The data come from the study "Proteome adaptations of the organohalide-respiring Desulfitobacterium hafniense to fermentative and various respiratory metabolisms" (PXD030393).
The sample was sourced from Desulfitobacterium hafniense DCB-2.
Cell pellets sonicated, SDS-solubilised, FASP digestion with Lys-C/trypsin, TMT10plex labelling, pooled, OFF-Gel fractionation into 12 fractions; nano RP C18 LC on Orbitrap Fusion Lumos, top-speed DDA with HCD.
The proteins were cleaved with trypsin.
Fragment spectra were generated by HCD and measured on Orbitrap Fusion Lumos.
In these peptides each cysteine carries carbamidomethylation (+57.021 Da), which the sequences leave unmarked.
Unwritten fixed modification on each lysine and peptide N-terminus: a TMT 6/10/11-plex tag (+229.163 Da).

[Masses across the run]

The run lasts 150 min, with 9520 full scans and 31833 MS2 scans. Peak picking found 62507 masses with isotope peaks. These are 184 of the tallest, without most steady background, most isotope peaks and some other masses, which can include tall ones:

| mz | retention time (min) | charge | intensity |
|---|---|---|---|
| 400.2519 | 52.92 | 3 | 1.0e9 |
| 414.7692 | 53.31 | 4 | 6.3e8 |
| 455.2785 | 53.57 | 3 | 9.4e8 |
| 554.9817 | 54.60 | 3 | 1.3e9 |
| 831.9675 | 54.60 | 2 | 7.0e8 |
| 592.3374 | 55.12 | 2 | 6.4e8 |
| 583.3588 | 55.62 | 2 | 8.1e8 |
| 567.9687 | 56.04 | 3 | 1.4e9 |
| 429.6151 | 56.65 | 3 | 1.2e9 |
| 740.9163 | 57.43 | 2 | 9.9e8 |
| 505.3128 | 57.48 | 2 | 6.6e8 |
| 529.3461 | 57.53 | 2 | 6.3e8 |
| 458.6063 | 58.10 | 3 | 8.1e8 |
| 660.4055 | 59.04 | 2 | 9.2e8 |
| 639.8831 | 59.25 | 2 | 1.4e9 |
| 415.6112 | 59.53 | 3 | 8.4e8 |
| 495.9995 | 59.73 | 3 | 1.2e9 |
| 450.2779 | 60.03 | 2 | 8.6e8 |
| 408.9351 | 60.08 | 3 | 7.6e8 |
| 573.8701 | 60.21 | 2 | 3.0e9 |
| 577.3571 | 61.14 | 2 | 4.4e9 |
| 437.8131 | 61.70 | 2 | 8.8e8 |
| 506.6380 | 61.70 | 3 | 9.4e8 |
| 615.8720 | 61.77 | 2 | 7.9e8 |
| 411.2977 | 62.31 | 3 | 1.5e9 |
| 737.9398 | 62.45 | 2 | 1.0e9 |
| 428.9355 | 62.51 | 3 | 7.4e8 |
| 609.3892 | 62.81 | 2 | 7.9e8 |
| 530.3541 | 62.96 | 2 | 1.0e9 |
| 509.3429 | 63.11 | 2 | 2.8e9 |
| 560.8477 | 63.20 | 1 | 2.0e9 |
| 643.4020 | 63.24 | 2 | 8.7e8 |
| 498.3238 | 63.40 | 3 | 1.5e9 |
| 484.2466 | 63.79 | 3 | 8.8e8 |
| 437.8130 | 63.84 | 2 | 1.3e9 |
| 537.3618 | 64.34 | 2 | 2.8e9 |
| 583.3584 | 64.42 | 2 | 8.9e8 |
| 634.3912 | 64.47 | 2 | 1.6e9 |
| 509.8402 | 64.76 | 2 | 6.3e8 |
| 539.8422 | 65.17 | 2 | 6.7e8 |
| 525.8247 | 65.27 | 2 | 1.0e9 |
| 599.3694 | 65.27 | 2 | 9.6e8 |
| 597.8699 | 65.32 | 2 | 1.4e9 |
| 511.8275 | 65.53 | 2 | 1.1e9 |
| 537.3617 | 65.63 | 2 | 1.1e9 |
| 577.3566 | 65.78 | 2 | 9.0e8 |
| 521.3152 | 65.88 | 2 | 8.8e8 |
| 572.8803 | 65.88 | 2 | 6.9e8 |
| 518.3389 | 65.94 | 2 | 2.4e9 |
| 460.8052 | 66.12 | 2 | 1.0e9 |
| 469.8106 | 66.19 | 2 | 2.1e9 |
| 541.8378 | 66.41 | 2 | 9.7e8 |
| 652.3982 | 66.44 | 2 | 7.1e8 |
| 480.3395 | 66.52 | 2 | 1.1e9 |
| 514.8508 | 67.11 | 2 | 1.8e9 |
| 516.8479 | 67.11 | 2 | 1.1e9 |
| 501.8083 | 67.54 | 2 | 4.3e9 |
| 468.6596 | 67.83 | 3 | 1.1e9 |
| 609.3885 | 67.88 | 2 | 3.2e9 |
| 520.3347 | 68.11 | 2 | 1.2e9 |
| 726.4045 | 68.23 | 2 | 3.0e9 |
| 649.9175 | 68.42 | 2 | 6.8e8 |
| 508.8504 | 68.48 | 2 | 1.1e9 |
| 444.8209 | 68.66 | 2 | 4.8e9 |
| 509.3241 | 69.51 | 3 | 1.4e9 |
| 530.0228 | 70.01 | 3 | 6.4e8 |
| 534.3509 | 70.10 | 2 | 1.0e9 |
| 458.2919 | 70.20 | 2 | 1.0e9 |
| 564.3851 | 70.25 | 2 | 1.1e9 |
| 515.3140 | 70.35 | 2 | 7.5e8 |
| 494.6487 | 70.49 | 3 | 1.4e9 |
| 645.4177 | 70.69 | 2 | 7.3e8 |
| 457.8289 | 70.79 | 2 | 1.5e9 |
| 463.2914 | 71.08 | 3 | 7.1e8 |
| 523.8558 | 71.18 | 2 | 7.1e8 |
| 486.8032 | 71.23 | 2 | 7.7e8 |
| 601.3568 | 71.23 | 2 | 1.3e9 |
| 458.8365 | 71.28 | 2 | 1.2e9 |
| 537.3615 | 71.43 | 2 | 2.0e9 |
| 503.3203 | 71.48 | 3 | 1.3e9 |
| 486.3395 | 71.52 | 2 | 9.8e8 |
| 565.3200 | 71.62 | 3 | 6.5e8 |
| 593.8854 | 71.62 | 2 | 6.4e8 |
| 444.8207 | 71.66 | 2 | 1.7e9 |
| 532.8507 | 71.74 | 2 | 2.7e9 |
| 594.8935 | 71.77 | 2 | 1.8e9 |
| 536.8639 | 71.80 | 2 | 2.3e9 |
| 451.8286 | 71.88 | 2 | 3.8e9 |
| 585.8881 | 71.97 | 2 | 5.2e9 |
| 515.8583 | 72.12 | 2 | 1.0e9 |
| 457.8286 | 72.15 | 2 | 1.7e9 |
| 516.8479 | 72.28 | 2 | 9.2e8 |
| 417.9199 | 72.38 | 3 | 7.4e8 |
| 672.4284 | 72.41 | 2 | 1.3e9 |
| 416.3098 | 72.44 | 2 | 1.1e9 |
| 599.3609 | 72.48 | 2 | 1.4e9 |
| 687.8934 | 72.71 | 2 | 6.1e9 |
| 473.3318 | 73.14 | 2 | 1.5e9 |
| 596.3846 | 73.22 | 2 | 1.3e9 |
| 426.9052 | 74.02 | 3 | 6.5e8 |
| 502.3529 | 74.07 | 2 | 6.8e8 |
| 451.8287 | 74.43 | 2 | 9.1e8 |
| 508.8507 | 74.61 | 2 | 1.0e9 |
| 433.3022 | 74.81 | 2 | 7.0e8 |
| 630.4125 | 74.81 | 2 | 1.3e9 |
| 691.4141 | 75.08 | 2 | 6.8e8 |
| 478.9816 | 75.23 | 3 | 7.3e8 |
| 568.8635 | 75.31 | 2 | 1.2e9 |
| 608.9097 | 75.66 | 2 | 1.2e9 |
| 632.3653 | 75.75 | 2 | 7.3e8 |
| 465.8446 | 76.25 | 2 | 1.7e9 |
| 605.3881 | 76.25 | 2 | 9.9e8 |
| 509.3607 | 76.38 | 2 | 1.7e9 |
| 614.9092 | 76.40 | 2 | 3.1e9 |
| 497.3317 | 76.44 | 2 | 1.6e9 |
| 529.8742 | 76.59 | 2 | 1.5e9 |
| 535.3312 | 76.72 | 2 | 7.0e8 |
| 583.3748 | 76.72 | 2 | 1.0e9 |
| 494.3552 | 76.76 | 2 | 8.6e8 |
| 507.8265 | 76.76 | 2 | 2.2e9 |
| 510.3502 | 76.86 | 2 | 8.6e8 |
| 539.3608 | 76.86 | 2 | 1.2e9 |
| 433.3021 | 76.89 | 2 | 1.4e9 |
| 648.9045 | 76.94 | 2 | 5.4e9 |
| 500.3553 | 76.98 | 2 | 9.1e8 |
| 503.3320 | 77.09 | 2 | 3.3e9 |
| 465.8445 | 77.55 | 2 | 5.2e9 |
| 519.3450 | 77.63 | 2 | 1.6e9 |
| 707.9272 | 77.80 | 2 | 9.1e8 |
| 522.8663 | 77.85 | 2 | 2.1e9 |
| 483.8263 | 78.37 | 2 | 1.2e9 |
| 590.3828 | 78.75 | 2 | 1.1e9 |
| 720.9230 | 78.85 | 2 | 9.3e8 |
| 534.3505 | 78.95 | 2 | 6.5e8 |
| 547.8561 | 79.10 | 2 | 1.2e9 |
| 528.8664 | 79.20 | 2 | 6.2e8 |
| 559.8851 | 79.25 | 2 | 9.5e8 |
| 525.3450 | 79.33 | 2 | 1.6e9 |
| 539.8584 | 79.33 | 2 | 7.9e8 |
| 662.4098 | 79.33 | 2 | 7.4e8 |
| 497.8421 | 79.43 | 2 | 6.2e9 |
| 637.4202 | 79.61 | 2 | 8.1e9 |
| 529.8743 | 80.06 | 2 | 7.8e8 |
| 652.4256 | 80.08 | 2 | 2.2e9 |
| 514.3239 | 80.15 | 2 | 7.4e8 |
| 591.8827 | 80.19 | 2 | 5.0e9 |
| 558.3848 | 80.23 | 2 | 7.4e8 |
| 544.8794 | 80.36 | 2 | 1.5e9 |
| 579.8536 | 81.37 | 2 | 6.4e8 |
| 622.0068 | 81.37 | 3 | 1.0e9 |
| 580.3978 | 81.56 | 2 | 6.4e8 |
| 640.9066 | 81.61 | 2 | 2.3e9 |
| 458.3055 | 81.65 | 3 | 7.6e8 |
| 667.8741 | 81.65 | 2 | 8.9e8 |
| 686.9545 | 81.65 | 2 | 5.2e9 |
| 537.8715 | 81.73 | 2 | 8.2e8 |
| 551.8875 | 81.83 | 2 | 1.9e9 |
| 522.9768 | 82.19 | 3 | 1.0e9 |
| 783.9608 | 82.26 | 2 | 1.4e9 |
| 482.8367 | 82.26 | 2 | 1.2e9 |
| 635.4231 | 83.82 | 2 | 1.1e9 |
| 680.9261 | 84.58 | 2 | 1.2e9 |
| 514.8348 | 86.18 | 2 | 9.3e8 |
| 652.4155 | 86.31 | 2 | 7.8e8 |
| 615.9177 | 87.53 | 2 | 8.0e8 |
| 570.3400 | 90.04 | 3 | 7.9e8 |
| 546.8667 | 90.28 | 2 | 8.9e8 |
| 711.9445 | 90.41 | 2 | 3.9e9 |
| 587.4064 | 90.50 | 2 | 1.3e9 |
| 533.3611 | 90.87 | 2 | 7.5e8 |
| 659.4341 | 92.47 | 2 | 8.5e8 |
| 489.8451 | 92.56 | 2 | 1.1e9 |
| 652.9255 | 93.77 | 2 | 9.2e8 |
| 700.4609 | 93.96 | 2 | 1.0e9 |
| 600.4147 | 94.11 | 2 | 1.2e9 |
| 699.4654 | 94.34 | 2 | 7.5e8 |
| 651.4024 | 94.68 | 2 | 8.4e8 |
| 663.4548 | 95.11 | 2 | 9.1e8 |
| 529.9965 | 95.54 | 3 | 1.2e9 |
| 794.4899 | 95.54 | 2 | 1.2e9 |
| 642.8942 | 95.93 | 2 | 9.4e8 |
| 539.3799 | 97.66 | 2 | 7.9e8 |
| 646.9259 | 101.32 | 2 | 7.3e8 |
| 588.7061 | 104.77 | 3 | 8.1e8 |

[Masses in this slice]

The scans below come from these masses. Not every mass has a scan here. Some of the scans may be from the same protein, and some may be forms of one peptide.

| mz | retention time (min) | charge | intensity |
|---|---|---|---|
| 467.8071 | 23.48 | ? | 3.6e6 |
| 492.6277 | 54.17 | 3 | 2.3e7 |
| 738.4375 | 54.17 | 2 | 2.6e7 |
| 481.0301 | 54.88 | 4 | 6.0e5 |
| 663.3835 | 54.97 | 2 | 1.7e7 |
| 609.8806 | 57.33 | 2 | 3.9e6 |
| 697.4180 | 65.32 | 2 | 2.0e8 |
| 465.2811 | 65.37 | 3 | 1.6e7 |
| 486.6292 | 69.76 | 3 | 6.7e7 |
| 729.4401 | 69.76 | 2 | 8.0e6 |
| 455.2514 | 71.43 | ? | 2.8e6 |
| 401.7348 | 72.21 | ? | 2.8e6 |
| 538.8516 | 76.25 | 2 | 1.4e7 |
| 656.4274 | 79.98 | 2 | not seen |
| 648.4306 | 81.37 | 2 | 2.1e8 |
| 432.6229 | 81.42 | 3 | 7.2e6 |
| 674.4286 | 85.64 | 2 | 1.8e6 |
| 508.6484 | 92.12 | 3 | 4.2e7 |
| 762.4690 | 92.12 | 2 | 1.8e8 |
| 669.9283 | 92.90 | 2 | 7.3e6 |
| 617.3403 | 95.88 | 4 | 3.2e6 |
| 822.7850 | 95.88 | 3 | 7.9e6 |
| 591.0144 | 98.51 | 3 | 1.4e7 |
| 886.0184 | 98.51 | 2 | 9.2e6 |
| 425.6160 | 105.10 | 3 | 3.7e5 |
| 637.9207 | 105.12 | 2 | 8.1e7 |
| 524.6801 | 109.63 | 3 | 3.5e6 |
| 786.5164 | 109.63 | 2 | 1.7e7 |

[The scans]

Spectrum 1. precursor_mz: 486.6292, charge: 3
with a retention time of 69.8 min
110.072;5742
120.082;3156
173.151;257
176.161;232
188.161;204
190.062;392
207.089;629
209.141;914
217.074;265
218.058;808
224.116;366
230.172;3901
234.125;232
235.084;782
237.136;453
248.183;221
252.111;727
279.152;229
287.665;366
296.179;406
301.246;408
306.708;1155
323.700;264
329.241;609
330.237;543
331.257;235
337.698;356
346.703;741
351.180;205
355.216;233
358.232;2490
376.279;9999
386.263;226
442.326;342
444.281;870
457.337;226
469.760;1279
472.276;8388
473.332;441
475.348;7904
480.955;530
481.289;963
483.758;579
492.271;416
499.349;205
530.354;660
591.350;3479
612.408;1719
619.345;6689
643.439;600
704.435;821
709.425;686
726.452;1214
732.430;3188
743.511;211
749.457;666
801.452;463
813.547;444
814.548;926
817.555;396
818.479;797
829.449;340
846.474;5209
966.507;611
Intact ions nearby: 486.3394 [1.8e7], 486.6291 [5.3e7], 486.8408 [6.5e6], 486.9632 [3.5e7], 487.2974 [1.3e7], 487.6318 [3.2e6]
Annotated peaks: [(376.279, "y1"), (472.276, "b2"), (475.348, "y2"), (619.345, "b3"), (110.072, "imm. H"), (846.474, "b5"), (230.172, "tag ion"), (591.350, "a3"), (732.430, "b4"), (120.082, "imm. F"), (358.232, "b1"), (612.408, "y3"), (726.452, "y4"), (306.708, "y3(2+)"), (209.141, "internal HV-CO"), (444.281, "a2"), (704.435, "a4"), (818.479, "a5"), (252.111, "internal NH"), (709.425, "y4-NH3"), (966.507, "b6-NH3"), (483.758, "b6-NH3(2+)"), (330.237, "a1"), (480.955, "p-NH3(3+)"), (237.136, "internal HV"), (492.271, "b6(2+)"), (224.116, "internal NH-CO"), (829.449, "b5-NH3"), (355.216, "y4-NH3(2+)"), (457.337, "y2-H2O"), (351.180, "internal NHV")]
Potential peptides:
1. QNFLNHVK [99%]

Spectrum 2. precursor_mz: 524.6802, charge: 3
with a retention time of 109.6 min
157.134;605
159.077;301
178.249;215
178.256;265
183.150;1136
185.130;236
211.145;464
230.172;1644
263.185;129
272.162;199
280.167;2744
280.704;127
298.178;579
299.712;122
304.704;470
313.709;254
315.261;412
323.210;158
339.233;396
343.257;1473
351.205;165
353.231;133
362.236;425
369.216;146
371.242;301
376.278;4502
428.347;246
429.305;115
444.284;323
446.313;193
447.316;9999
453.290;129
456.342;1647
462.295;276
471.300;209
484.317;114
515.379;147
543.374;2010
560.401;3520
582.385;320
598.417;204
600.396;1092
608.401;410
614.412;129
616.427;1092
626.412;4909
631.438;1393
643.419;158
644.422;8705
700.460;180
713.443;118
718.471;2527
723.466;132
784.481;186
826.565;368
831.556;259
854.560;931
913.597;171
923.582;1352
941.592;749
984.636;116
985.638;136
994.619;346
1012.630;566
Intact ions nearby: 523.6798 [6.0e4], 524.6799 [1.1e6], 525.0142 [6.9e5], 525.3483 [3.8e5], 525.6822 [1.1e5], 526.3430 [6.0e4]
Annotated peaks: [(447.316, "y2"), (644.422, "b4"), (626.412, "b4-H2O"), (376.278, "y1"), (560.401, "y3"), (280.167, "internal PLS-H2O"), (718.471, "y5"), (543.374, "b3"), (456.342, "b2"), (230.172, "tag ion"), (343.257, "b1"), (631.438, "y4"), (923.582, "b7-H2O"), (183.150, "internal PL-CO"), (616.427, "a4"), (854.560, "b6"), (941.592, "b7"), (157.134, "internal AL-CO"), (298.178, "internal PLS"), (1012.630, "b8"), (211.145, "internal PL"), (315.261, "a1"), (826.565, "a6"), (994.619, "b8-H2O"), (159.077, "internal SA"), (831.556, "y6"), (428.347, "a2"), (185.130, "internal AL"), (272.162, "internal LSA"), (700.460, "y5-H2O"), (913.597, "a7"), (515.379, "a3"), (369.216, "internal PLSA"), (985.638, "a8+i"), (723.466, "b5-H2O"), (614.412, "y4-NH3"), (280.704, "y3(2+)"), (984.636, "a8"), (429.305, "y2-H2O")]
Potential peptides:
1. LISTPLSALAK [99%]

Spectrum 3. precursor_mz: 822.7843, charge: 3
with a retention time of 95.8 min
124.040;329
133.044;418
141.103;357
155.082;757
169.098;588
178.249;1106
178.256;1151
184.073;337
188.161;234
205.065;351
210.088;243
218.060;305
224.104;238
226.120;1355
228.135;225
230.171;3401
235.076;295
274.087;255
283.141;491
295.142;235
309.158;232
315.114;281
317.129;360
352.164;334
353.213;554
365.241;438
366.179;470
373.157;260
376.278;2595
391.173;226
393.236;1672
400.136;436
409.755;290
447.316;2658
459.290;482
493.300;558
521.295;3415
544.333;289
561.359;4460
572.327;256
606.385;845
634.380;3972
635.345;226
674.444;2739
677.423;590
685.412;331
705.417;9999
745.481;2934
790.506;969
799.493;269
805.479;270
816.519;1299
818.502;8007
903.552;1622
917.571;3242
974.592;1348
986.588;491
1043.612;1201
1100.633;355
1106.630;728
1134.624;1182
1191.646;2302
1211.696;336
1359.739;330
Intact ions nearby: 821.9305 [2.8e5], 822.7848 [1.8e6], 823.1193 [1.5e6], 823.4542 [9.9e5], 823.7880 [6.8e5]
Annotated peaks: [(705.417, "b4"), (818.502, "b5"), (561.359, "y3"), (634.380, "b3"), (521.295, "b2"), (230.171, "tag ion"), (917.571, "b6"), (745.481, "y5"), (674.444, "y4"), (447.316, "y2"), (376.278, "y1"), (1191.646, "b9"), (393.236, "b1"), (903.552, "y7"), (226.120, "internal GPA"), (974.592, "b7"), (816.519, "y6"), (1043.612, "y9-CH4SO"), (1134.624, "b8"), (790.506, "a5"), (606.385, "a3"), (155.082, "internal GP"), (1106.630, "a8"), (677.423, "a4"), (169.098, "internal PA"), (493.300, "a2"), (986.588, "y8-CH4SO"), (283.141, "internal GPAG"), (365.241, "a1"), (133.044, "imm. C(cam)"), (317.129, "internal VGC"), (141.103, "internal PA-CO"), (205.065, "internal GM[+15.9949]"), (1211.696, "y11-CH4SO"), (1359.739, "b11"), (218.060, "internal GC"), (235.076, "internal M[+15.9949]S"), (544.333, "y3-NH3"), (315.114, "internal CGP"), (799.493, "y6-NH3"), (373.157, "internal PAGM[+15.9949]"), (228.135, "internal LN")]
Potential peptides:
1. YQLAIVGCGPAGM[+15.9949]SAALNAK [99%]

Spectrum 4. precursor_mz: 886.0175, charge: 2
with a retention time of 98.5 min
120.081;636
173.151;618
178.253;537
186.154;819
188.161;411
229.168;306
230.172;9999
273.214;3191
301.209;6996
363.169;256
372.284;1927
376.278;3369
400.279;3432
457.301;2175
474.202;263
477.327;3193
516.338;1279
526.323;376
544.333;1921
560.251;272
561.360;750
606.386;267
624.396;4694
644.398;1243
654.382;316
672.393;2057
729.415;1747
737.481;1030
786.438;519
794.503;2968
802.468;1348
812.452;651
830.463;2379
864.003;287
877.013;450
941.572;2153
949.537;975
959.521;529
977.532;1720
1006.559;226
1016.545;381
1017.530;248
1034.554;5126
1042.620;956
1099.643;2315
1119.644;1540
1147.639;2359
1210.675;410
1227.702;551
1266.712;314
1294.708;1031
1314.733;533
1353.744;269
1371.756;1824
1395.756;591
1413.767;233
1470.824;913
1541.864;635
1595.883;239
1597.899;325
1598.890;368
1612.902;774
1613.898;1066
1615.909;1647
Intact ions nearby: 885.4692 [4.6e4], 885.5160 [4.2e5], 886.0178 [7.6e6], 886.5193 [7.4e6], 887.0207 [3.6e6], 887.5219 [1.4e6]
Annotated peaks: [(230.172, "tag ion"), (301.209, "b1"), (1034.554, "b9"), (624.396, "y3"), (400.279, "b2"), (376.278, "y1"), (477.327, "y2"), (273.214, "a1"), (794.503, "y5"), (830.463, "b7"), (1147.639, "b10"), (1099.643, "y8"), (457.301, "b3"), (941.572, "y6"), (672.393, "b5"), (372.284, "a2"), (544.333, "b4"), (1371.756, "y11"), (729.415, "b6"), (977.532, "b8"), (1119.644, "a10"), (802.468, "a7"), (516.338, "a4"), (644.398, "a5"), (1294.708, "b11"), (737.481, "y4"), (949.537, "a8"), (1042.620, "y7"), (1470.824, "y12"), (812.452, "b7-H2O"), (120.081, "imm. F"), (1395.756, "b12"), (1227.702, "y9"), (1314.733, "y10"), (959.521, "b8-H2O"), (877.013, "p-H2O(2+)"), (1210.675, "y9-NH3"), (1016.545, "b9-H2O"), (526.323, "b4-H2O"), (654.382, "b5-H2O"), (1266.712, "a11"), (1353.744, "y11-H2O"), (606.386, "y3-H2O"), (363.169, "internal GTFG"), (1017.530, "b9-NH3"), (1006.559, "a9")]
Potential peptides:
1. AVGSQGTFGIFTK [99%]

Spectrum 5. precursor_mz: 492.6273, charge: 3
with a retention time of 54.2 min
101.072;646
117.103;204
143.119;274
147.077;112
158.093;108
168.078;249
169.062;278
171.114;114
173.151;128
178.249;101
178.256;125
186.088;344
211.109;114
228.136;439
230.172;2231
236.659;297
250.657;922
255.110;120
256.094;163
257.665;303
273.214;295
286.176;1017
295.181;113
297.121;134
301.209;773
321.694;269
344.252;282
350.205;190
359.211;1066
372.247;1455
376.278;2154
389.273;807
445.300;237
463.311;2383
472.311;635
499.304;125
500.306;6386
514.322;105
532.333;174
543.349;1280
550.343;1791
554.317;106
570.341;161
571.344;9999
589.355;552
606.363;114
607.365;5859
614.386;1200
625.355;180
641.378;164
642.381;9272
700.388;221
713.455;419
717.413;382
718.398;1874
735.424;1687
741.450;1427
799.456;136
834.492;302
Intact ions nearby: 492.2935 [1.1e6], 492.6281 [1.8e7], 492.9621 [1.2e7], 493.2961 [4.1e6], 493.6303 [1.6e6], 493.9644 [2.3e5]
Annotated peaks: [(571.344, "b4"), (642.381, "b5"), (500.306, "b3"), (607.365, "y4"), (463.311, "y2"), (230.172, "tag ion"), (376.278, "y1"), (718.398, "y5-NH3"), (550.343, "y3"), (735.424, "y5"), (372.247, "b2"), (741.450, "b6"), (543.349, "a4"), (614.386, "a5"), (359.211, "y5-H2O(2+)"), (301.209, "b1"), (101.072, "imm. Q"), (472.311, "a3"), (589.355, "y4-H2O"), (228.136, "internal VQ"), (713.455, "a6"), (717.413, "y5-H2O"), (186.088, "internal QG"), (834.492, "y6"), (273.214, "a1"), (344.252, "a2"), (143.119, "internal AV-CO"), (445.300, "y2-H2O"), (625.355, "b5-NH3"), (532.333, "y3-H2O"), (171.114, "internal AV"), (295.181, "y4-H2O(2+)"), (158.093, "internal QG-CO"), (554.317, "b4-NH3")]
Potential peptides:
1. AAQAAVQGSSK [99%]

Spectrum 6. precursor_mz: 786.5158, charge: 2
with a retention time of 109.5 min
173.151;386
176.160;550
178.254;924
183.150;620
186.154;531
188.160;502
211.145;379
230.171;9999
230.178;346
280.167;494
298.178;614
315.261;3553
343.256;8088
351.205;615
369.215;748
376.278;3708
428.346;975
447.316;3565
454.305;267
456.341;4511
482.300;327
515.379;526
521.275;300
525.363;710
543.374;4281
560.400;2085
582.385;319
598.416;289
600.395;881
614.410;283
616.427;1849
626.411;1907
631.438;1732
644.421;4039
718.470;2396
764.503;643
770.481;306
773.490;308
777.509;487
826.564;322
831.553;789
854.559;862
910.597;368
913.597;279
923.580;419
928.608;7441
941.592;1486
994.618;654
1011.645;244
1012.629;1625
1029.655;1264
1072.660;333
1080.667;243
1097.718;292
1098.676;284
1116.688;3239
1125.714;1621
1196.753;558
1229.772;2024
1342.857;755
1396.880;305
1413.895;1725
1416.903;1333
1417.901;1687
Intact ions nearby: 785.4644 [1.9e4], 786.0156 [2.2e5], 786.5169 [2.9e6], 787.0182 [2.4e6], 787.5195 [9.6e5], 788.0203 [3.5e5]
Same neutral mass as scan 2, at another charge and at about the same time. The peaks in common include that scan's b7, b8, y1, y2, y3, y4, y5 and y6.
Annotated peaks: [(230.171, "tag ion"), (343.256, "b1"), (928.608, "y7"), (456.341, "b2"), (543.374, "b3"), (644.421, "b4"), (376.278, "y1"), (447.316, "y2"), (315.261, "a1"), (1116.688, "y9"), (718.470, "y5"), (560.400, "y3"), (1229.772, "y10"), (626.411, "b4-H2O"), (616.427, "a4"), (631.438, "y4"), (1012.629, "b8"), (1125.714, "b9"), (941.592, "b7"), (1029.655, "y8"), (428.346, "a2"), (854.559, "b6"), (831.553, "y6"), (369.215, "internal PLSA"), (525.363, "b3-H2O"), (994.618, "b8-H2O"), (183.150, "internal PL-CO"), (298.178, "internal PLS"), (1196.753, "b10"), (515.379, "a3"), (280.167, "internal PLS-H2O"), (777.509, "p-H2O(2+)"), (923.580, "b7-H2O"), (211.145, "internal PL"), (910.597, "y7-H2O"), (482.300, "internal PLSAL"), (826.564, "a6"), (1097.718, "a9"), (1098.676, "y9-H2O"), (614.410, "y4-NH3"), (913.597, "a7"), (1011.645, "y8-H2O")]
Potential peptides:
1. LISTPLSALAK [99%]

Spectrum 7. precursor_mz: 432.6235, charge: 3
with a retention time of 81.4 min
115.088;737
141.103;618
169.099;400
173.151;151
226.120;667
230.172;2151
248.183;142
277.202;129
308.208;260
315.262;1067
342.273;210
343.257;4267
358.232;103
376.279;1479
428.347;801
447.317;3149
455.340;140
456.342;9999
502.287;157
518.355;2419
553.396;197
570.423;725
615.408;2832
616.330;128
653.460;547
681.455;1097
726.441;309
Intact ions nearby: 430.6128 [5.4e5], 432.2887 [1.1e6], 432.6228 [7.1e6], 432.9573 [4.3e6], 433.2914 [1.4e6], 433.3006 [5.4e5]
Annotated peaks: [(456.342, "b2"), (343.257, "b1"), (447.317, "y2"), (615.408, "y4"), (518.355, "y3"), (230.172, "tag ion"), (376.279, "y1"), (681.455, "b4"), (315.262, "a1"), (428.347, "a2"), (226.120, "internal PQ"), (141.103, "internal PA-CO"), (653.460, "a4"), (169.099, "internal PA"), (726.441, "y5-NH3"), (308.208, "y4(2+)"), (553.396, "b3")]
Potential peptides:
1. LLPQPAAK [99%]

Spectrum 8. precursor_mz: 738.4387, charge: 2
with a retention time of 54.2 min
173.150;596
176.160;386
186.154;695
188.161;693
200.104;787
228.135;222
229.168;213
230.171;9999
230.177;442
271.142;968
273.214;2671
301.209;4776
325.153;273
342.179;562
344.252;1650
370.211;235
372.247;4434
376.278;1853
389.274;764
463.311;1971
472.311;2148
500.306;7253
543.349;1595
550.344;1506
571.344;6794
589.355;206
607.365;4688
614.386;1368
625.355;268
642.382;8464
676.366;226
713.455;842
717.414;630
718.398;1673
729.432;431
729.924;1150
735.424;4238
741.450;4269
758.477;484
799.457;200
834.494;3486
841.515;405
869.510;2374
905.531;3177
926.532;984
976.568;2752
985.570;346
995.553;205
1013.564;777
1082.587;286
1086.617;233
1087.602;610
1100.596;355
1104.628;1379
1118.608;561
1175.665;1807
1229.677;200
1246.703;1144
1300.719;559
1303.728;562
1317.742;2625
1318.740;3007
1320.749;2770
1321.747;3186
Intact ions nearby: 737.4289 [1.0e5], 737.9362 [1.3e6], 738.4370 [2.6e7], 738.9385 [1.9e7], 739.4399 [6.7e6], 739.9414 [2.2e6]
Same neutral mass as scan 5, in a different charge state and at about the same time. The peaks in common include scan 5's b5, b6, y1, y2, y3, y4, y5 and y6.
Annotated peaks: [(230.171, "tag ion"), (642.382, "b5"), (500.306, "b3"), (571.344, "b4"), (301.209, "b1"), (607.365, "y4"), (372.247, "b2"), (741.450, "b6"), (735.424, "y5"), (834.494, "y6"), (905.531, "y7"), (976.568, "y8"), (273.214, "a1"), (869.510, "b7"), (472.311, "a3"), (463.311, "y2"), (376.278, "y1"), (1175.665, "y10"), (718.398, "y5-NH3"), (344.252, "a2"), (543.349, "a4"), (550.344, "y3"), (1104.628, "y9"), (614.386, "a5"), (729.924, "p-NH3(2+)"), (926.532, "b8"), (271.142, "internal AQA"), (713.455, "a6"), (200.104, "internal AQ"), (1013.564, "b9"), (717.414, "y5-H2O"), (1087.602, "y9-NH3"), (342.179, "internal AQAA"), (729.432, "p-H2O(2+)"), (841.515, "a7"), (1100.596, "b10"), (985.570, "a9"), (1082.587, "b10-H2O"), (625.355, "b5-NH3"), (370.211, "internal QAAV"), (1086.617, "y9-H2O"), (228.135, "internal VQ"), (589.355, "y4-H2O"), (995.553, "b9-H2O")]
Potential peptides:
1. AAQAAVQGSSK [99%]

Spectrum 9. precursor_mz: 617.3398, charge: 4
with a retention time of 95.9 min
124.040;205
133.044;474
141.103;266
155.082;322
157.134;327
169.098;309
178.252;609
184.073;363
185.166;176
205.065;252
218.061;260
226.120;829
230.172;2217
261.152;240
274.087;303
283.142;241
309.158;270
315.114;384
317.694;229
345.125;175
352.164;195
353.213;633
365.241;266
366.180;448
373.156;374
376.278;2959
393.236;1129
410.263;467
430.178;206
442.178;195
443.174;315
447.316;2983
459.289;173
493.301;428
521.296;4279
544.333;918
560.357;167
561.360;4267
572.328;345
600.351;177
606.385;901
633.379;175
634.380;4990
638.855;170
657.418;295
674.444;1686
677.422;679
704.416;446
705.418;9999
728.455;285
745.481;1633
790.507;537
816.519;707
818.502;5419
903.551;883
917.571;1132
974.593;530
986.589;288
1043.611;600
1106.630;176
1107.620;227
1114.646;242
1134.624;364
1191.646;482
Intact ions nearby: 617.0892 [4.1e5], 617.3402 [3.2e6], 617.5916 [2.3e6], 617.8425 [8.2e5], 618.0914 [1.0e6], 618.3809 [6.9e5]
The same neutral mass as scan 3, in a different charge state and at about the same time. Recurring here: scan 3's b9, y1, y2, y3, y4, y5, y6 and y7.
Annotated peaks: [(705.418, "b4"), (818.502, "b5"), (634.380, "b3"), (521.296, "b2"), (561.360, "y3"), (447.316, "y2"), (376.278, "y1"), (230.172, "tag ion"), (674.444, "y4"), (745.481, "y5"), (917.571, "b6"), (393.236, "b1"), (544.333, "y3-NH3"), (606.385, "a3"), (903.551, "y7"), (226.120, "internal GPA"), (816.519, "y6"), (677.422, "a4"), (1043.611, "y9-CH4SO"), (790.507, "a5"), (974.593, "b7"), (1191.646, "b9"), (133.044, "imm. C(cam)"), (493.301, "a2"), (315.114, "internal CGP"), (373.156, "internal PAGM[+15.9949]"), (1134.624, "b8"), (155.082, "internal GP"), (169.098, "internal PA"), (657.418, "y4-NH3"), (986.589, "y8-CH4SO"), (728.455, "y5-NH3"), (141.103, "internal PA-CO"), (365.241, "a1"), (218.061, "internal GC"), (205.065, "internal GM[+15.9949]"), (1114.646, "y10-CH4SO"), (283.142, "internal GPAG"), (1106.630, "a8")]
Potential peptides:
1. YQLAIVGCGPAGM[+15.9949]SAALNAK [99%]

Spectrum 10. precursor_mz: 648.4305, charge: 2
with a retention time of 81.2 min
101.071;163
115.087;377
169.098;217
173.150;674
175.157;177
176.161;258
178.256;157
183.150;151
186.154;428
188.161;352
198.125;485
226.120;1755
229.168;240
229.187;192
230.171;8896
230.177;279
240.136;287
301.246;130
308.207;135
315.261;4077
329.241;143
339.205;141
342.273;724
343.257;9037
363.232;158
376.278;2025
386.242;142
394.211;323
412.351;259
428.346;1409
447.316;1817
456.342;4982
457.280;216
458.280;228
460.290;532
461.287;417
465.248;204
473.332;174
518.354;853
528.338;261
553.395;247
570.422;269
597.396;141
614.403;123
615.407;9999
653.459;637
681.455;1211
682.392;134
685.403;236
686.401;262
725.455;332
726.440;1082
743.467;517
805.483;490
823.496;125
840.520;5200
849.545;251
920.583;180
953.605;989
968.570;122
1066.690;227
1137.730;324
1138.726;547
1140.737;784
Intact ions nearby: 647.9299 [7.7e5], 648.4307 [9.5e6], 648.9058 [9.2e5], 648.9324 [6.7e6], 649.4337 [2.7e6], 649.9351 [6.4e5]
Same neutral mass as scan 7, in a different charge state and at about the same time. Shared peaks include scan 7's b2, b3, b4, y1, y2, y3, y4 and y4(2+).
Annotated peaks: [(615.407, "y4"), (343.257, "b1"), (230.171, "tag ion"), (840.520, "y6"), (456.342, "b2"), (315.261, "a1"), (376.278, "y1"), (447.316, "y2"), (226.120, "internal PQ"), (428.346, "a2"), (681.455, "b4"), (726.440, "y5-NH3"), (953.605, "y7"), (518.354, "y3"), (653.459, "a4"), (743.467, "y5"), (198.125, "internal PQ-CO"), (394.211, "internal PQPA"), (240.136, "internal PAA"), (849.545, "b6"), (553.395, "b3"), (169.098, "internal PA"), (465.248, "internal PQPAA"), (920.583, "b7"), (101.071, "imm. Q"), (339.205, "internal LPQ"), (597.396, "y4-H2O"), (308.207, "y4(2+)"), (823.496, "y6-NH3")]
Potential peptides:
1. LLPQPAAK [99%]

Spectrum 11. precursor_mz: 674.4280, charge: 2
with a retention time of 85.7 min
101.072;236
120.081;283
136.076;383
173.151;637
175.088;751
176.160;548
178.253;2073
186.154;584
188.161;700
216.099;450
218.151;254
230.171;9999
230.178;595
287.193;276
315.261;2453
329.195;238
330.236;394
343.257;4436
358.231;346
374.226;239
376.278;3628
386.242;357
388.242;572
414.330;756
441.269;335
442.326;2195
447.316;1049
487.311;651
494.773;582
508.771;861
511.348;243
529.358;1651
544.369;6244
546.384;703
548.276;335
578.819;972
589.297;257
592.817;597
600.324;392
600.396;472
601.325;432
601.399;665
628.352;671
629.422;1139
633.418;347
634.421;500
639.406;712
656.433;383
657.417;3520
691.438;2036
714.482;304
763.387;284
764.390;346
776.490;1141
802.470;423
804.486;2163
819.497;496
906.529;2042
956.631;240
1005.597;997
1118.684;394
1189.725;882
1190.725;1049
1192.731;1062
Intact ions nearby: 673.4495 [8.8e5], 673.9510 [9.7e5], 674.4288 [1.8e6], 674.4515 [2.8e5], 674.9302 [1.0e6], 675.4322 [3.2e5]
Annotated peaks: [(230.171, "tag ion"), (544.369, "y3"), (343.257, "b1"), (376.278, "y1"), (657.417, "b4"), (315.261, "a1"), (442.326, "b2"), (804.486, "b5"), (906.529, "y6"), (691.438, "y4"), (529.358, "b3"), (776.490, "a5"), (629.422, "a4"), (447.316, "y2"), (1005.597, "y7"), (414.330, "a2"), (639.406, "b4-H2O"), (819.497, "y5"), (216.099, "internal SQ"), (802.470, "y5-NH3"), (120.081, "imm. F"), (511.348, "b3-H2O"), (101.072, "imm. Q")]
Potential peptides:
1. LVSQFPAK [99%]

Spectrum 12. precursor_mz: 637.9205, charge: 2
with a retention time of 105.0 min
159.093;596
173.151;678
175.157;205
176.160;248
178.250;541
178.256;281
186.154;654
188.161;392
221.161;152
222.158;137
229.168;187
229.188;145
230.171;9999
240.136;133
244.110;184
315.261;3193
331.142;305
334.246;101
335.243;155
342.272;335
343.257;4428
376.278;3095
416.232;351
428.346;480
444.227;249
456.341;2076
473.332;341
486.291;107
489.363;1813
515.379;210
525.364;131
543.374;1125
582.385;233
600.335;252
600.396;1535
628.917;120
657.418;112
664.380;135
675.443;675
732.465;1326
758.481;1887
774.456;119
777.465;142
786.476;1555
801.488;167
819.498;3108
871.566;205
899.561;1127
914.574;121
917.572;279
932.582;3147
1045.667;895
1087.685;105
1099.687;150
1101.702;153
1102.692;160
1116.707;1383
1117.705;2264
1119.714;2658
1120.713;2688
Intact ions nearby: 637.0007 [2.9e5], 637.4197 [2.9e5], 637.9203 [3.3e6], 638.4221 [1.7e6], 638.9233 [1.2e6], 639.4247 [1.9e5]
Annotated peaks: [(230.171, "tag ion"), (343.257, "b1"), (315.261, "a1"), (932.582, "y6"), (819.498, "y5"), (376.278, "y1"), (456.341, "b2"), (758.481, "a5"), (489.363, "y2"), (786.476, "b5"), (600.396, "b4"), (732.465, "y4"), (899.561, "b6"), (543.374, "b3"), (675.443, "y3"), (159.093, "imm. W"), (428.346, "a2"), (331.142, "internal SGW"), (444.227, "internal ISGW"), (582.385, "b4-H2O"), (515.379, "a3"), (871.566, "a6"), (244.110, "internal GW"), (801.488, "y5-H2O"), (525.364, "b3-H2O"), (914.574, "y6-H2O"), (628.917, "p-H2O(2+)")]
Potential peptides:
1. IISGWLK [99%]

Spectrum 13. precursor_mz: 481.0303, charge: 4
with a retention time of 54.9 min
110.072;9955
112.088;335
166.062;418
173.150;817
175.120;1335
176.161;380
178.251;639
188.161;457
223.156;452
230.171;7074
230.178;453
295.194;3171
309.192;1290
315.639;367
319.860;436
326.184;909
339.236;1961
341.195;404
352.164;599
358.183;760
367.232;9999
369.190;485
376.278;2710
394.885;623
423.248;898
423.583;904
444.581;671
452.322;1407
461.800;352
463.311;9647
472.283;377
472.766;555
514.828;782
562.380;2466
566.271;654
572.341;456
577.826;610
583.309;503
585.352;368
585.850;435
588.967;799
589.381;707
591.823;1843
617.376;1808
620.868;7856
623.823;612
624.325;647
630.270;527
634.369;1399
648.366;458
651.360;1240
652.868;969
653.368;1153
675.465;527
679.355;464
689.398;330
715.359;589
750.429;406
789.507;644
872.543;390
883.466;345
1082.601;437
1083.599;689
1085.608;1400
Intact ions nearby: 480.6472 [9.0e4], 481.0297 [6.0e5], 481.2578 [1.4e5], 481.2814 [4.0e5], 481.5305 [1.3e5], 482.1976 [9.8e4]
Annotated peaks: [(367.232, "b1"), (110.072, "imm. H"), (463.311, "y2"), (620.868, "y9-CH4SO(2+)"), (230.171, "tag ion"), (376.278, "y1"), (562.380, "y3"), (339.236, "a1"), (617.376, "b3"), (452.322, "a2"), (309.192, "b3(2+)"), (653.368, "y9(2+)+i"), (652.868, "y9(2+)"), (589.381, "a3"), (624.325, "b8(2+)+i"), (789.507, "y5"), (623.823, "b8(2+)"), (675.465, "y4"), (630.270, "internal PDRM[+15.9949]N"), (369.190, "internal PDR"), (223.156, "y2-H2O(2+)"), (872.543, "y6-CH4SO"), (112.088, "imm. R-NH3")]
Potential peptides:
1. HIHPDRM[+15.9949]NLVSK [99%]

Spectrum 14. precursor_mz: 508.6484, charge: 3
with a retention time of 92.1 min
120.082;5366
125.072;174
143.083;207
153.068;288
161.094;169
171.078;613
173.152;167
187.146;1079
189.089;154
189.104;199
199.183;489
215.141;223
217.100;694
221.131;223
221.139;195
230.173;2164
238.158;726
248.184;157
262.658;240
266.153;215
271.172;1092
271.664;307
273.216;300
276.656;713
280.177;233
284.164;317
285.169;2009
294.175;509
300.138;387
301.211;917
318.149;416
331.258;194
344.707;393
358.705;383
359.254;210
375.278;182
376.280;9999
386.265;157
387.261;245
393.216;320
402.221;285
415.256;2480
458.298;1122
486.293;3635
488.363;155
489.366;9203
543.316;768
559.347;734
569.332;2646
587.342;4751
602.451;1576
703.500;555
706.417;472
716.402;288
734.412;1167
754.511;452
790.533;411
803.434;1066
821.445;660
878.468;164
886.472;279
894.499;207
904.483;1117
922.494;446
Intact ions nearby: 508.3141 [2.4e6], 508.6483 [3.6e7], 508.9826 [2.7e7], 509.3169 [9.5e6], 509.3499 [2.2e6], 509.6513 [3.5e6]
Annotated peaks: [(376.280, "y1"), (489.366, "y2"), (120.082, "imm. F"), (587.342, "b4"), (486.293, "b3"), (569.332, "b4-H2O"), (415.256, "b2"), (230.173, "tag ion"), (602.451, "y3"), (734.412, "b5"), (458.298, "a3"), (904.483, "b7-H2O"), (187.146, "internal TL-CO"), (803.434, "b6-H2O"), (301.211, "b1"), (559.347, "a4"), (821.445, "b6"), (171.078, "internal ST-H2O"), (703.500, "y4"), (706.417, "a5"), (922.494, "b7"), (790.533, "y5"), (273.216, "a1"), (716.402, "b5-H2O"), (387.261, "a2"), (215.141, "internal TL"), (359.254, "y1-NH3"), (894.499, "a7"), (161.094, "internal ST-CO"), (189.089, "internal ST")]
Potential peptides:
1. ANATFSTLIK [99%]

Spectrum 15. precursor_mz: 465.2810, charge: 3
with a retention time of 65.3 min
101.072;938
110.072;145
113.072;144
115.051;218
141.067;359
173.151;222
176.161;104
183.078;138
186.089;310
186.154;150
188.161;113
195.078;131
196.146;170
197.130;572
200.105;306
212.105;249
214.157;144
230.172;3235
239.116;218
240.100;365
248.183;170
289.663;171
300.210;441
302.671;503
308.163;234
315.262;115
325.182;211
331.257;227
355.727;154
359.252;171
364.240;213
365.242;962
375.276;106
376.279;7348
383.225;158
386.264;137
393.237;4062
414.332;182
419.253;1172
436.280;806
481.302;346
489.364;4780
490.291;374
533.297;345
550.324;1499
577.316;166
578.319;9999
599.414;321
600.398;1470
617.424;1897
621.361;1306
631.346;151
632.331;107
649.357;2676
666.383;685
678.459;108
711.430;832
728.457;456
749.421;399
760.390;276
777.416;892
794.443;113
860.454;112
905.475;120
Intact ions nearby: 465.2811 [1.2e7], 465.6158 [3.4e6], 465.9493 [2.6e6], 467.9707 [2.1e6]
Annotated peaks: [(578.319, "b3"), (376.279, "y1"), (489.364, "y2"), (393.237, "b1"), (230.172, "tag ion"), (649.357, "b4"), (617.424, "y3"), (550.324, "a3"), (600.398, "y3-NH3"), (621.361, "a4"), (365.242, "a1"), (101.072, "imm. Q"), (777.416, "b5"), (436.280, "a2"), (728.457, "y4-NH3"), (749.421, "a5"), (599.414, "y3-H2O"), (186.089, "internal AN"), (200.105, "internal AQ"), (760.390, "b5-NH3"), (359.252, "y1-NH3"), (631.346, "b4-H2O"), (905.475, "b6"), (632.331, "b4-NH3")]
Potential peptides:
1. YANAQQLK [99%]

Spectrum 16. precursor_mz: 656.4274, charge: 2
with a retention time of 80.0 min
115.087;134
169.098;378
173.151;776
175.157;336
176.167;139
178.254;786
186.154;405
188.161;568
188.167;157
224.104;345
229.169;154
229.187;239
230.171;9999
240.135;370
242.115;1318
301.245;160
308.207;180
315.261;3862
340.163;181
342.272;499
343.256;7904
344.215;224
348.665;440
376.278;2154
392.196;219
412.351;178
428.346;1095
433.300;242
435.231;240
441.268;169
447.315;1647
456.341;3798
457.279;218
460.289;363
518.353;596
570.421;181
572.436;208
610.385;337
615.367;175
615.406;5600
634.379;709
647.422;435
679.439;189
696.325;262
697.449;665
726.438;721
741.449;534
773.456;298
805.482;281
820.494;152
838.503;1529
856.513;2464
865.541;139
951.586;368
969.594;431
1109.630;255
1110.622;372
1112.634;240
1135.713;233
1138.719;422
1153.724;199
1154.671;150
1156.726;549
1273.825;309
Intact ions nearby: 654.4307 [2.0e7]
Compared with scan 7, this peptide measures about 15.99 Da heavier. Shared peaks include scan 7's b1, b2, y1, y2, y3, y4 and y4(2+). Moved by the same mass: scan 7's b4 to 697.449.
Annotated peaks: [(230.171, "tag ion"), (343.256, "b1"), (615.406, "y4"), (315.261, "a1"), (456.341, "b2"), (856.513, "y6"), (376.278, "y1"), (447.315, "y2"), (242.115, "internal P[+15.9949]Q"), (428.346, "a2"), (726.438, "y5-NH3"), (697.449, "b4"), (518.353, "y3"), (647.422, "p-H2O(2+)"), (969.594, "y7"), (169.098, "internal PA"), (240.135, "internal PAA"), (679.439, "b4-H2O"), (308.207, "y4(2+)"), (865.541, "b6")]
Potential peptides:
1. LLP[+15.9949]QPAAK [75%]

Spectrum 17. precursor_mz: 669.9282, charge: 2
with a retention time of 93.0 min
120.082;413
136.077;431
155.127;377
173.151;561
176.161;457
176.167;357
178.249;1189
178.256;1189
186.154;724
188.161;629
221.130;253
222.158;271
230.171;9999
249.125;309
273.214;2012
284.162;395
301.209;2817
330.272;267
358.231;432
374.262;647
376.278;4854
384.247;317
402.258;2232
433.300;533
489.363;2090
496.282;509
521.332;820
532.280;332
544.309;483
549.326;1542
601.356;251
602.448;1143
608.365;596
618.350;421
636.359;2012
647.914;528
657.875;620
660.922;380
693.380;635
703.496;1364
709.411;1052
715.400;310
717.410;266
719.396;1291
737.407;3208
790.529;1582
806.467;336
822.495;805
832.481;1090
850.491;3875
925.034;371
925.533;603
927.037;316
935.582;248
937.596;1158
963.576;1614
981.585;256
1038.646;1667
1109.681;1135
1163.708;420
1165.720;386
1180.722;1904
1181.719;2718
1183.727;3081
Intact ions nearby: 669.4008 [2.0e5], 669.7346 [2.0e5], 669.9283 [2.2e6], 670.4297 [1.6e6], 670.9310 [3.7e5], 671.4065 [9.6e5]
Against scan 14, this peptide measures about 185.08 Da lighter. The peaks in common include that scan's b1, y1, y2, y3, y4 and y5. Moved by the same mass: scan 14's b4 to 402.258 (b2 here), b5 to 549.326 (b3 here), b6 to 636.359 (b4 here), b7 to 737.407 (b5 here).
Annotated peaks: [(230.171, "tag ion"), (376.278, "y1"), (850.491, "b6"), (737.407, "b5"), (301.209, "b1"), (402.258, "b2"), (489.363, "y2"), (273.214, "a1"), (636.359, "b4"), (1038.646, "y7"), (963.576, "b7"), (790.529, "y5"), (549.326, "b3"), (703.496, "y4"), (719.396, "b5-H2O"), (937.596, "y6"), (602.448, "y3"), (832.481, "b6-H2O"), (709.411, "a5"), (521.332, "a3"), (822.495, "a6"), (374.262, "a2"), (608.365, "a4"), (618.350, "b4-H2O"), (120.082, "imm. F"), (660.922, "p-H2O(2+)"), (384.247, "b2-H2O"), (249.125, "internal TF"), (221.130, "internal TF-CO"), (935.582, "a7")]
Potential peptides:
1. ATFSTLIK [99%]

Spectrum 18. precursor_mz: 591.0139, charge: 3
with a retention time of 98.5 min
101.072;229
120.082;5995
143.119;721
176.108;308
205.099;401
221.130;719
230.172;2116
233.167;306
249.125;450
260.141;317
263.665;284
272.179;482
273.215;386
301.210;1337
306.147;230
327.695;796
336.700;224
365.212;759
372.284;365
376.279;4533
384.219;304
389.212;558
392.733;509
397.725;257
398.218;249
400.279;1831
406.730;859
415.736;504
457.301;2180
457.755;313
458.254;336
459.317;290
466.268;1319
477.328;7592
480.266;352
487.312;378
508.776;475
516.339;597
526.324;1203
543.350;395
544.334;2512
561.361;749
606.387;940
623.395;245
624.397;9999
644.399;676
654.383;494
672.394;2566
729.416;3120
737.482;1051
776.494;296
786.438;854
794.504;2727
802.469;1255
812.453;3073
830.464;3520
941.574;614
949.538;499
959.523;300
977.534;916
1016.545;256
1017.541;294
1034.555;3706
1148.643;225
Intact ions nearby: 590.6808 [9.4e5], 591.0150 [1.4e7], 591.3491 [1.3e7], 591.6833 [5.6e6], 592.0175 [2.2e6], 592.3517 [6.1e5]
Same neutral mass as scan 4, in a different charge state and at about the same time. Shared peaks include that scan's b8, b9, y1, y2, y3, y4, y5 and y6.
Annotated peaks: [(624.397, "y3"), (477.328, "y2"), (120.082, "imm. F"), (376.279, "y1"), (1034.555, "b9"), (830.464, "b7"), (729.416, "b6"), (812.453, "b7-H2O"), (794.504, "y5"), (672.394, "b5"), (544.334, "b4"), (457.301, "b3"), (230.172, "tag ion"), (400.279, "b2"), (301.210, "b1"), (802.469, "a7"), (526.324, "b4-H2O"), (737.482, "y4"), (606.387, "y3-H2O"), (977.534, "b8"), (221.130, "internal TF-CO"), (644.399, "a5"), (941.574, "y6"), (516.339, "a4"), (949.538, "a8"), (654.383, "b5-H2O"), (249.125, "internal TF"), (205.099, "internal FG"), (273.215, "a1"), (372.284, "a2"), (959.523, "b8-H2O"), (776.494, "y5-H2O"), (1017.541, "b9-H2O+i"), (459.317, "y2-H2O"), (1016.545, "b9-H2O"), (306.147, "internal GTF"), (101.072, "imm. Q")]
Potential peptides:
1. AVGSQGTFGIFTK [99%]

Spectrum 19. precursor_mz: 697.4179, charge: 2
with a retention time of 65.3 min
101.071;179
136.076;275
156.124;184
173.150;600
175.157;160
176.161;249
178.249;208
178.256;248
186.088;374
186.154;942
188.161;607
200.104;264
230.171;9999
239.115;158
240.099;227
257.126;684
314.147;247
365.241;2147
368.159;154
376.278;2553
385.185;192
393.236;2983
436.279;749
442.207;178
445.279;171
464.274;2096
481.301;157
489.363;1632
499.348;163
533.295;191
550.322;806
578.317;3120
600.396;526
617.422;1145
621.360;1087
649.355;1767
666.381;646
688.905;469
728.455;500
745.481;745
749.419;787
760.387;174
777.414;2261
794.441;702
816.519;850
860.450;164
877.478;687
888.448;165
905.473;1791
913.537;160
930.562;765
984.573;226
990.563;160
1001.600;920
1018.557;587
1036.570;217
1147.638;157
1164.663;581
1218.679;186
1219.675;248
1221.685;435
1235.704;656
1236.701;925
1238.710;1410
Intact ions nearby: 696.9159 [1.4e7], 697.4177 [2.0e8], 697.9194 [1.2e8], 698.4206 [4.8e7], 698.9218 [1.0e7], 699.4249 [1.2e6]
The same neutral mass as scan 15, at another charge and at about the same time. Recurring here: that scan's b1, b3, b4, b5, b6, y1, y2 and y3.
Annotated peaks: [(230.171, "tag ion"), (578.317, "b3"), (393.236, "b1"), (376.278, "y1"), (777.414, "b5"), (365.241, "a1"), (464.274, "b2"), (905.473, "b6"), (649.355, "b4"), (489.363, "y2"), (617.422, "y3"), (621.360, "a4"), (1001.600, "y7"), (816.519, "y5"), (550.322, "a3"), (749.419, "a5"), (930.562, "y6"), (436.279, "a2"), (745.481, "y4"), (877.478, "a6"), (257.126, "internal QQ"), (1018.557, "b7"), (600.396, "y3-NH3"), (728.455, "y4-NH3"), (688.905, "p-NH3(2+)"), (186.088, "internal AN"), (136.076, "imm. Y"), (200.104, "internal AQ"), (314.147, "internal NAQ"), (984.573, "y7-NH3"), (385.185, "internal ANAQ"), (101.071, "imm. Q"), (442.207, "internal NAQQ"), (760.387, "b5-NH3"), (888.448, "b6-NH3"), (990.563, "a7"), (913.537, "y6-NH3")]
Potential peptides:
1. YANAQQLK [99%]

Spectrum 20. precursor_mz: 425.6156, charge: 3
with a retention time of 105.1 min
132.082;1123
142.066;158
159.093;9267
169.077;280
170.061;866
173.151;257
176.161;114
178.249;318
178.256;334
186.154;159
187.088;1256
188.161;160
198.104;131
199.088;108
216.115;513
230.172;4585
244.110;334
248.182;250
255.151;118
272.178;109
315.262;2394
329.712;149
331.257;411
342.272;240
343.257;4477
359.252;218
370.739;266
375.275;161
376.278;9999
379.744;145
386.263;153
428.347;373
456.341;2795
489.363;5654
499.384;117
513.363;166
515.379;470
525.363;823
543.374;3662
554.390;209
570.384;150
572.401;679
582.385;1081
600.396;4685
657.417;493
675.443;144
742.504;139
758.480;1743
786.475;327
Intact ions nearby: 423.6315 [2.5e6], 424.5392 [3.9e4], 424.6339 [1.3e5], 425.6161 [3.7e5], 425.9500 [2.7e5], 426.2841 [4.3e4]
Same neutral mass as scan 12, in a different charge state and at about the same time. Shared peaks include scan 12's b1, b2, b3, b4, b5, y1, y2 and y3.
Annotated peaks: [(376.278, "y1"), (159.093, "imm. W"), (489.363, "y2"), (600.396, "b4"), (230.172, "tag ion"), (343.257, "b1"), (543.374, "b3"), (456.341, "b2"), (315.262, "a1"), (758.480, "a5"), (582.385, "b4-H2O"), (525.363, "b3-H2O"), (572.401, "a4"), (216.115, "internal GW-CO"), (515.379, "a3"), (428.347, "a2"), (244.110, "internal GW"), (786.475, "b5"), (359.252, "y1-NH3"), (329.712, "y3-NH3(2+)"), (675.443, "y3")]
Potential peptides:
1. IISGWLK [99%]

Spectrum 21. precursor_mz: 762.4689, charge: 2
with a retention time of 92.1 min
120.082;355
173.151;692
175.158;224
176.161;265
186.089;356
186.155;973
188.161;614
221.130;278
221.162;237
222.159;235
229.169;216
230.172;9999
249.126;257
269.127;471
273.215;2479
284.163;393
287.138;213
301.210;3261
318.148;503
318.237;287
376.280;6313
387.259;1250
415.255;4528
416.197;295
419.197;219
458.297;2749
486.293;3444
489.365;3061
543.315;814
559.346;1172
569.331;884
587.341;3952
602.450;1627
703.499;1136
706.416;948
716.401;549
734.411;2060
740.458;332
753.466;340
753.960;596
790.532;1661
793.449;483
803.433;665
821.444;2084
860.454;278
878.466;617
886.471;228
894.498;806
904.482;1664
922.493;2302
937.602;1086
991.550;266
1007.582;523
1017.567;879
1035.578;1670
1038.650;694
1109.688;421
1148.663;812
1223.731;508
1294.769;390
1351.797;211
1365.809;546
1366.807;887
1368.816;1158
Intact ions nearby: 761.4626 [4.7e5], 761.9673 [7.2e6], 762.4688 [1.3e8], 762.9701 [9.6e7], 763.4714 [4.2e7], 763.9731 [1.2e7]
The same neutral mass as scan 14, in a different charge state and at about the same time. The peaks in common include scan 14's b5, b6, b7, y1, y2, y3, y4 and y5.
Annotated peaks: [(230.172, "tag ion"), (376.280, "y1"), (415.255, "b2"), (587.341, "b4"), (486.293, "b3"), (301.210, "b1"), (489.365, "y2"), (458.297, "a3"), (273.215, "a1"), (922.493, "b7"), (821.444, "b6"), (734.411, "b5"), (1035.578, "b8"), (904.482, "b7-H2O"), (790.532, "y5"), (602.450, "y3"), (387.259, "a2"), (559.346, "a4"), (703.499, "y4"), (937.602, "y6"), (706.416, "a5"), (569.331, "b4-H2O"), (1017.567, "b8-H2O"), (1148.663, "b9"), (894.498, "a7"), (1038.650, "y7"), (803.433, "b6-H2O"), (753.960, "p-NH3(2+)"), (716.401, "b5-H2O"), (1007.582, "a8"), (1223.731, "y9"), (793.449, "a6"), (269.127, "internal NAT-H2O"), (1109.688, "y8"), (186.089, "internal NA"), (120.082, "imm. F"), (753.466, "p-H2O(2+)"), (221.130, "internal TF-CO"), (249.126, "internal TF"), (287.138, "internal NAT")]
Potential peptides:
1. ANATFSTLIK [99%]

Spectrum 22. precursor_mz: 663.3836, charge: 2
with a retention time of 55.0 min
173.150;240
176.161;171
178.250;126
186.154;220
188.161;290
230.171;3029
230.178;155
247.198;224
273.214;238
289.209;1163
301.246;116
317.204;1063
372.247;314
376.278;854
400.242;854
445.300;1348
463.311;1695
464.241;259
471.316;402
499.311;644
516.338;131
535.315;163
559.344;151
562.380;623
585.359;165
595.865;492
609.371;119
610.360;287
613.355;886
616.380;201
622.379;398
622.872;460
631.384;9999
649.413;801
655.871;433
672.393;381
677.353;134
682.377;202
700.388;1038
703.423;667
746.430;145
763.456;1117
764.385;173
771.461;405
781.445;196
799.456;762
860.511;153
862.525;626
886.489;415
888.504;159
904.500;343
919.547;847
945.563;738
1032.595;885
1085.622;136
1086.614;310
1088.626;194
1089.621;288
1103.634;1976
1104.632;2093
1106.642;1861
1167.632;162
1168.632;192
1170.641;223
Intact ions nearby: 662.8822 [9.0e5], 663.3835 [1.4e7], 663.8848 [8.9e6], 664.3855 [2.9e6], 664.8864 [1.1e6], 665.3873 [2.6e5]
Annotated peaks: [(631.384, "p-CH4SO(2+)"), (230.171, "tag ion"), (463.311, "y2"), (445.300, "y2-H2O"), (289.209, "a1"), (763.456, "y5"), (317.204, "b1"), (700.388, "b5-CH4SO"), (613.355, "b4-CH4SO"), (376.278, "y1"), (400.242, "b2-CH4SO"), (649.413, "y4"), (799.456, "b6-CH4SO"), (945.563, "y7-CH4SO"), (499.311, "b3-CH4SO"), (862.525, "y6"), (562.380, "y3"), (886.489, "b7-CH4SO"), (464.241, "b2"), (764.385, "b5"), (535.315, "a3"), (746.430, "y5-NH3"), (677.353, "b4")]
Potential peptides:
1. SM[+15.9949]VNSVSK [99%]

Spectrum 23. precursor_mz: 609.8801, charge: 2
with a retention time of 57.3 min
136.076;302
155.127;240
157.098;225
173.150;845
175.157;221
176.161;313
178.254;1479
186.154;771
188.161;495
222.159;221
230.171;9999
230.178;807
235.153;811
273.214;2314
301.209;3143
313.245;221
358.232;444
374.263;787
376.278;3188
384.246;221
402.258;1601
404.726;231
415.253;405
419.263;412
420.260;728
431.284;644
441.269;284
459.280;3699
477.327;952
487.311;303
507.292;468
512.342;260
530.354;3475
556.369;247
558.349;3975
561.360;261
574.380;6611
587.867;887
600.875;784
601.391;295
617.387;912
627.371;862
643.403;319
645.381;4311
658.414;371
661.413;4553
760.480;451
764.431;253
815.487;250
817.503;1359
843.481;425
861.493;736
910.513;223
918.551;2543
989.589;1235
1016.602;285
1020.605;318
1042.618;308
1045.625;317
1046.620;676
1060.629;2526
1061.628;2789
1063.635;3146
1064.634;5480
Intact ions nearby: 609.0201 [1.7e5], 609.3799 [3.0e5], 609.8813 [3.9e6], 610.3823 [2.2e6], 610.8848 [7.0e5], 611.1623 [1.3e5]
Annotated peaks: [(230.171, "tag ion"), (574.380, "y3"), (661.413, "y4"), (645.381, "b5"), (558.349, "b4"), (459.280, "b3"), (530.354, "a4"), (376.278, "y1"), (301.209, "b1"), (918.551, "y7"), (273.214, "a1"), (402.258, "b2"), (817.503, "y6"), (477.327, "y2"), (617.387, "a5"), (627.371, "b5-H2O"), (374.263, "a2"), (600.875, "p-H2O(2+)"), (431.284, "a3"), (760.480, "y5"), (843.481, "b7"), (643.403, "y4-H2O"), (441.269, "b3-H2O"), (815.487, "a7"), (556.369, "y3-H2O"), (157.098, "internal GV"), (384.246, "b2-H2O")]
Potential peptides:
1. ATGVSPTK [99%]

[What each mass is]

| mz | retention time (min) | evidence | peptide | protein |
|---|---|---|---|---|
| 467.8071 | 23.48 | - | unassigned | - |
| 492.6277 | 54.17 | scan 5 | AAQAAVQGSSK | Methyl-accepting chemotaxis sensory transducer (B8FRN0) |
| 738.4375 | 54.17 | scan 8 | AAQAAVQGSSK | Methyl-accepting chemotaxis sensory transducer (B8FRN0) |
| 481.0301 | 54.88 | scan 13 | HIHPDRM[+15.9949]NLVSK | FAD linked oxidase domain protein (B8FVI6) |
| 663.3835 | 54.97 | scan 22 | SM[+15.9949]VNSVSK | Methyl-accepting chemotaxis sensory transducer (B8FRN0) |
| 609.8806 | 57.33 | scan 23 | ATGVSPTK | Thioredoxin-disulfide reductase (B8FU89) |
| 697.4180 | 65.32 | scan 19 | YANAQQLK | FAD linked oxidase domain protein (B8FVI6) |
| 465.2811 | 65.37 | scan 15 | YANAQQLK | FAD linked oxidase domain protein (B8FVI6) |
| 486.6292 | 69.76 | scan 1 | QNFLNHVK | Thioredoxin-disulfide reductase (B8FU89) |
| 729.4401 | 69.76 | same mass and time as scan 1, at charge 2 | QNFLNHVK | Thioredoxin-disulfide reductase (B8FU89) |
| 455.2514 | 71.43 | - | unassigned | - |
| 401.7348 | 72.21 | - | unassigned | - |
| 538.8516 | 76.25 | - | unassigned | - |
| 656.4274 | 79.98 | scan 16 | LLP[+15.9949]QPAAK (uncertain) | FAD linked oxidase domain protein (B8FVI6), if the peptide is right |
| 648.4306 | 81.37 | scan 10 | LLPQPAAK | FAD linked oxidase domain protein (B8FVI6) |
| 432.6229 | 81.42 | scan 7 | LLPQPAAK | FAD linked oxidase domain protein (B8FVI6) |
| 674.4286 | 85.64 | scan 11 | LVSQFPAK | Methyl-accepting chemotaxis sensory transducer (B8FRN0) |
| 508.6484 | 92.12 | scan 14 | ANATFSTLIK | FAD linked oxidase domain protein (B8FVI6) |
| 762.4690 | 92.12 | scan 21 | ANATFSTLIK | FAD linked oxidase domain protein (B8FVI6) |
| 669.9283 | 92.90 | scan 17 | ATFSTLIK | FAD linked oxidase domain protein (B8FVI6) |
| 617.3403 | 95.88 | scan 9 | YQLAIVGCGPAGM[+15.9949]SAALNAK | Thioredoxin-disulfide reductase (B8FU89) |
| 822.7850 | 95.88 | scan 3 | YQLAIVGCGPAGM[+15.9949]SAALNAK | Thioredoxin-disulfide reductase (B8FU89) |
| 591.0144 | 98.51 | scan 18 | AVGSQGTFGIFTK | FAD linked oxidase domain protein (B8FVI6) |
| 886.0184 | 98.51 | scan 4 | AVGSQGTFGIFTK | FAD linked oxidase domain protein (B8FVI6) |
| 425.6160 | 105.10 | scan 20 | IISGWLK | FAD linked oxidase domain protein (B8FVI6) |
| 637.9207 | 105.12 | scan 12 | IISGWLK | FAD linked oxidase domain protein (B8FVI6) |
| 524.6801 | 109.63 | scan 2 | LISTPLSALAK | Methyl-accepting chemotaxis sensory transducer (B8FRN0) |
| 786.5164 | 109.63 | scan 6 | LISTPLSALAK | Methyl-accepting chemotaxis sensory transducer (B8FRN0) |

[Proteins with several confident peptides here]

- Scans 1, 3, 9 and 23: 3 peptides of Thioredoxin-disulfide reductase (Dhaf_2475, B8FU89). These scans cover residues 11-30, 70-77 and 114-121 of its 293 residues.
- Scans 2, 5, 6, 8, 11 and 22: 4 peptides of Methyl-accepting chemotaxis sensory transducer (Dhaf_3774, B8FRN0). These scans cover residues 214-224, 234-241, 347-357 and 514-521 of its 574 residues.
- Scans 4, 7, 10, 12, 13, 14, 15, 17, 18, 19, 20 and 21: 7 peptides of FAD linked oxidase domain protein (Dhaf_4383, B8FVI6). These scans cover residues 52-59, 185-197, 202-209, 222-231, 233-244 and 300-306 of its 430 residues. Scan 16 may belong here too.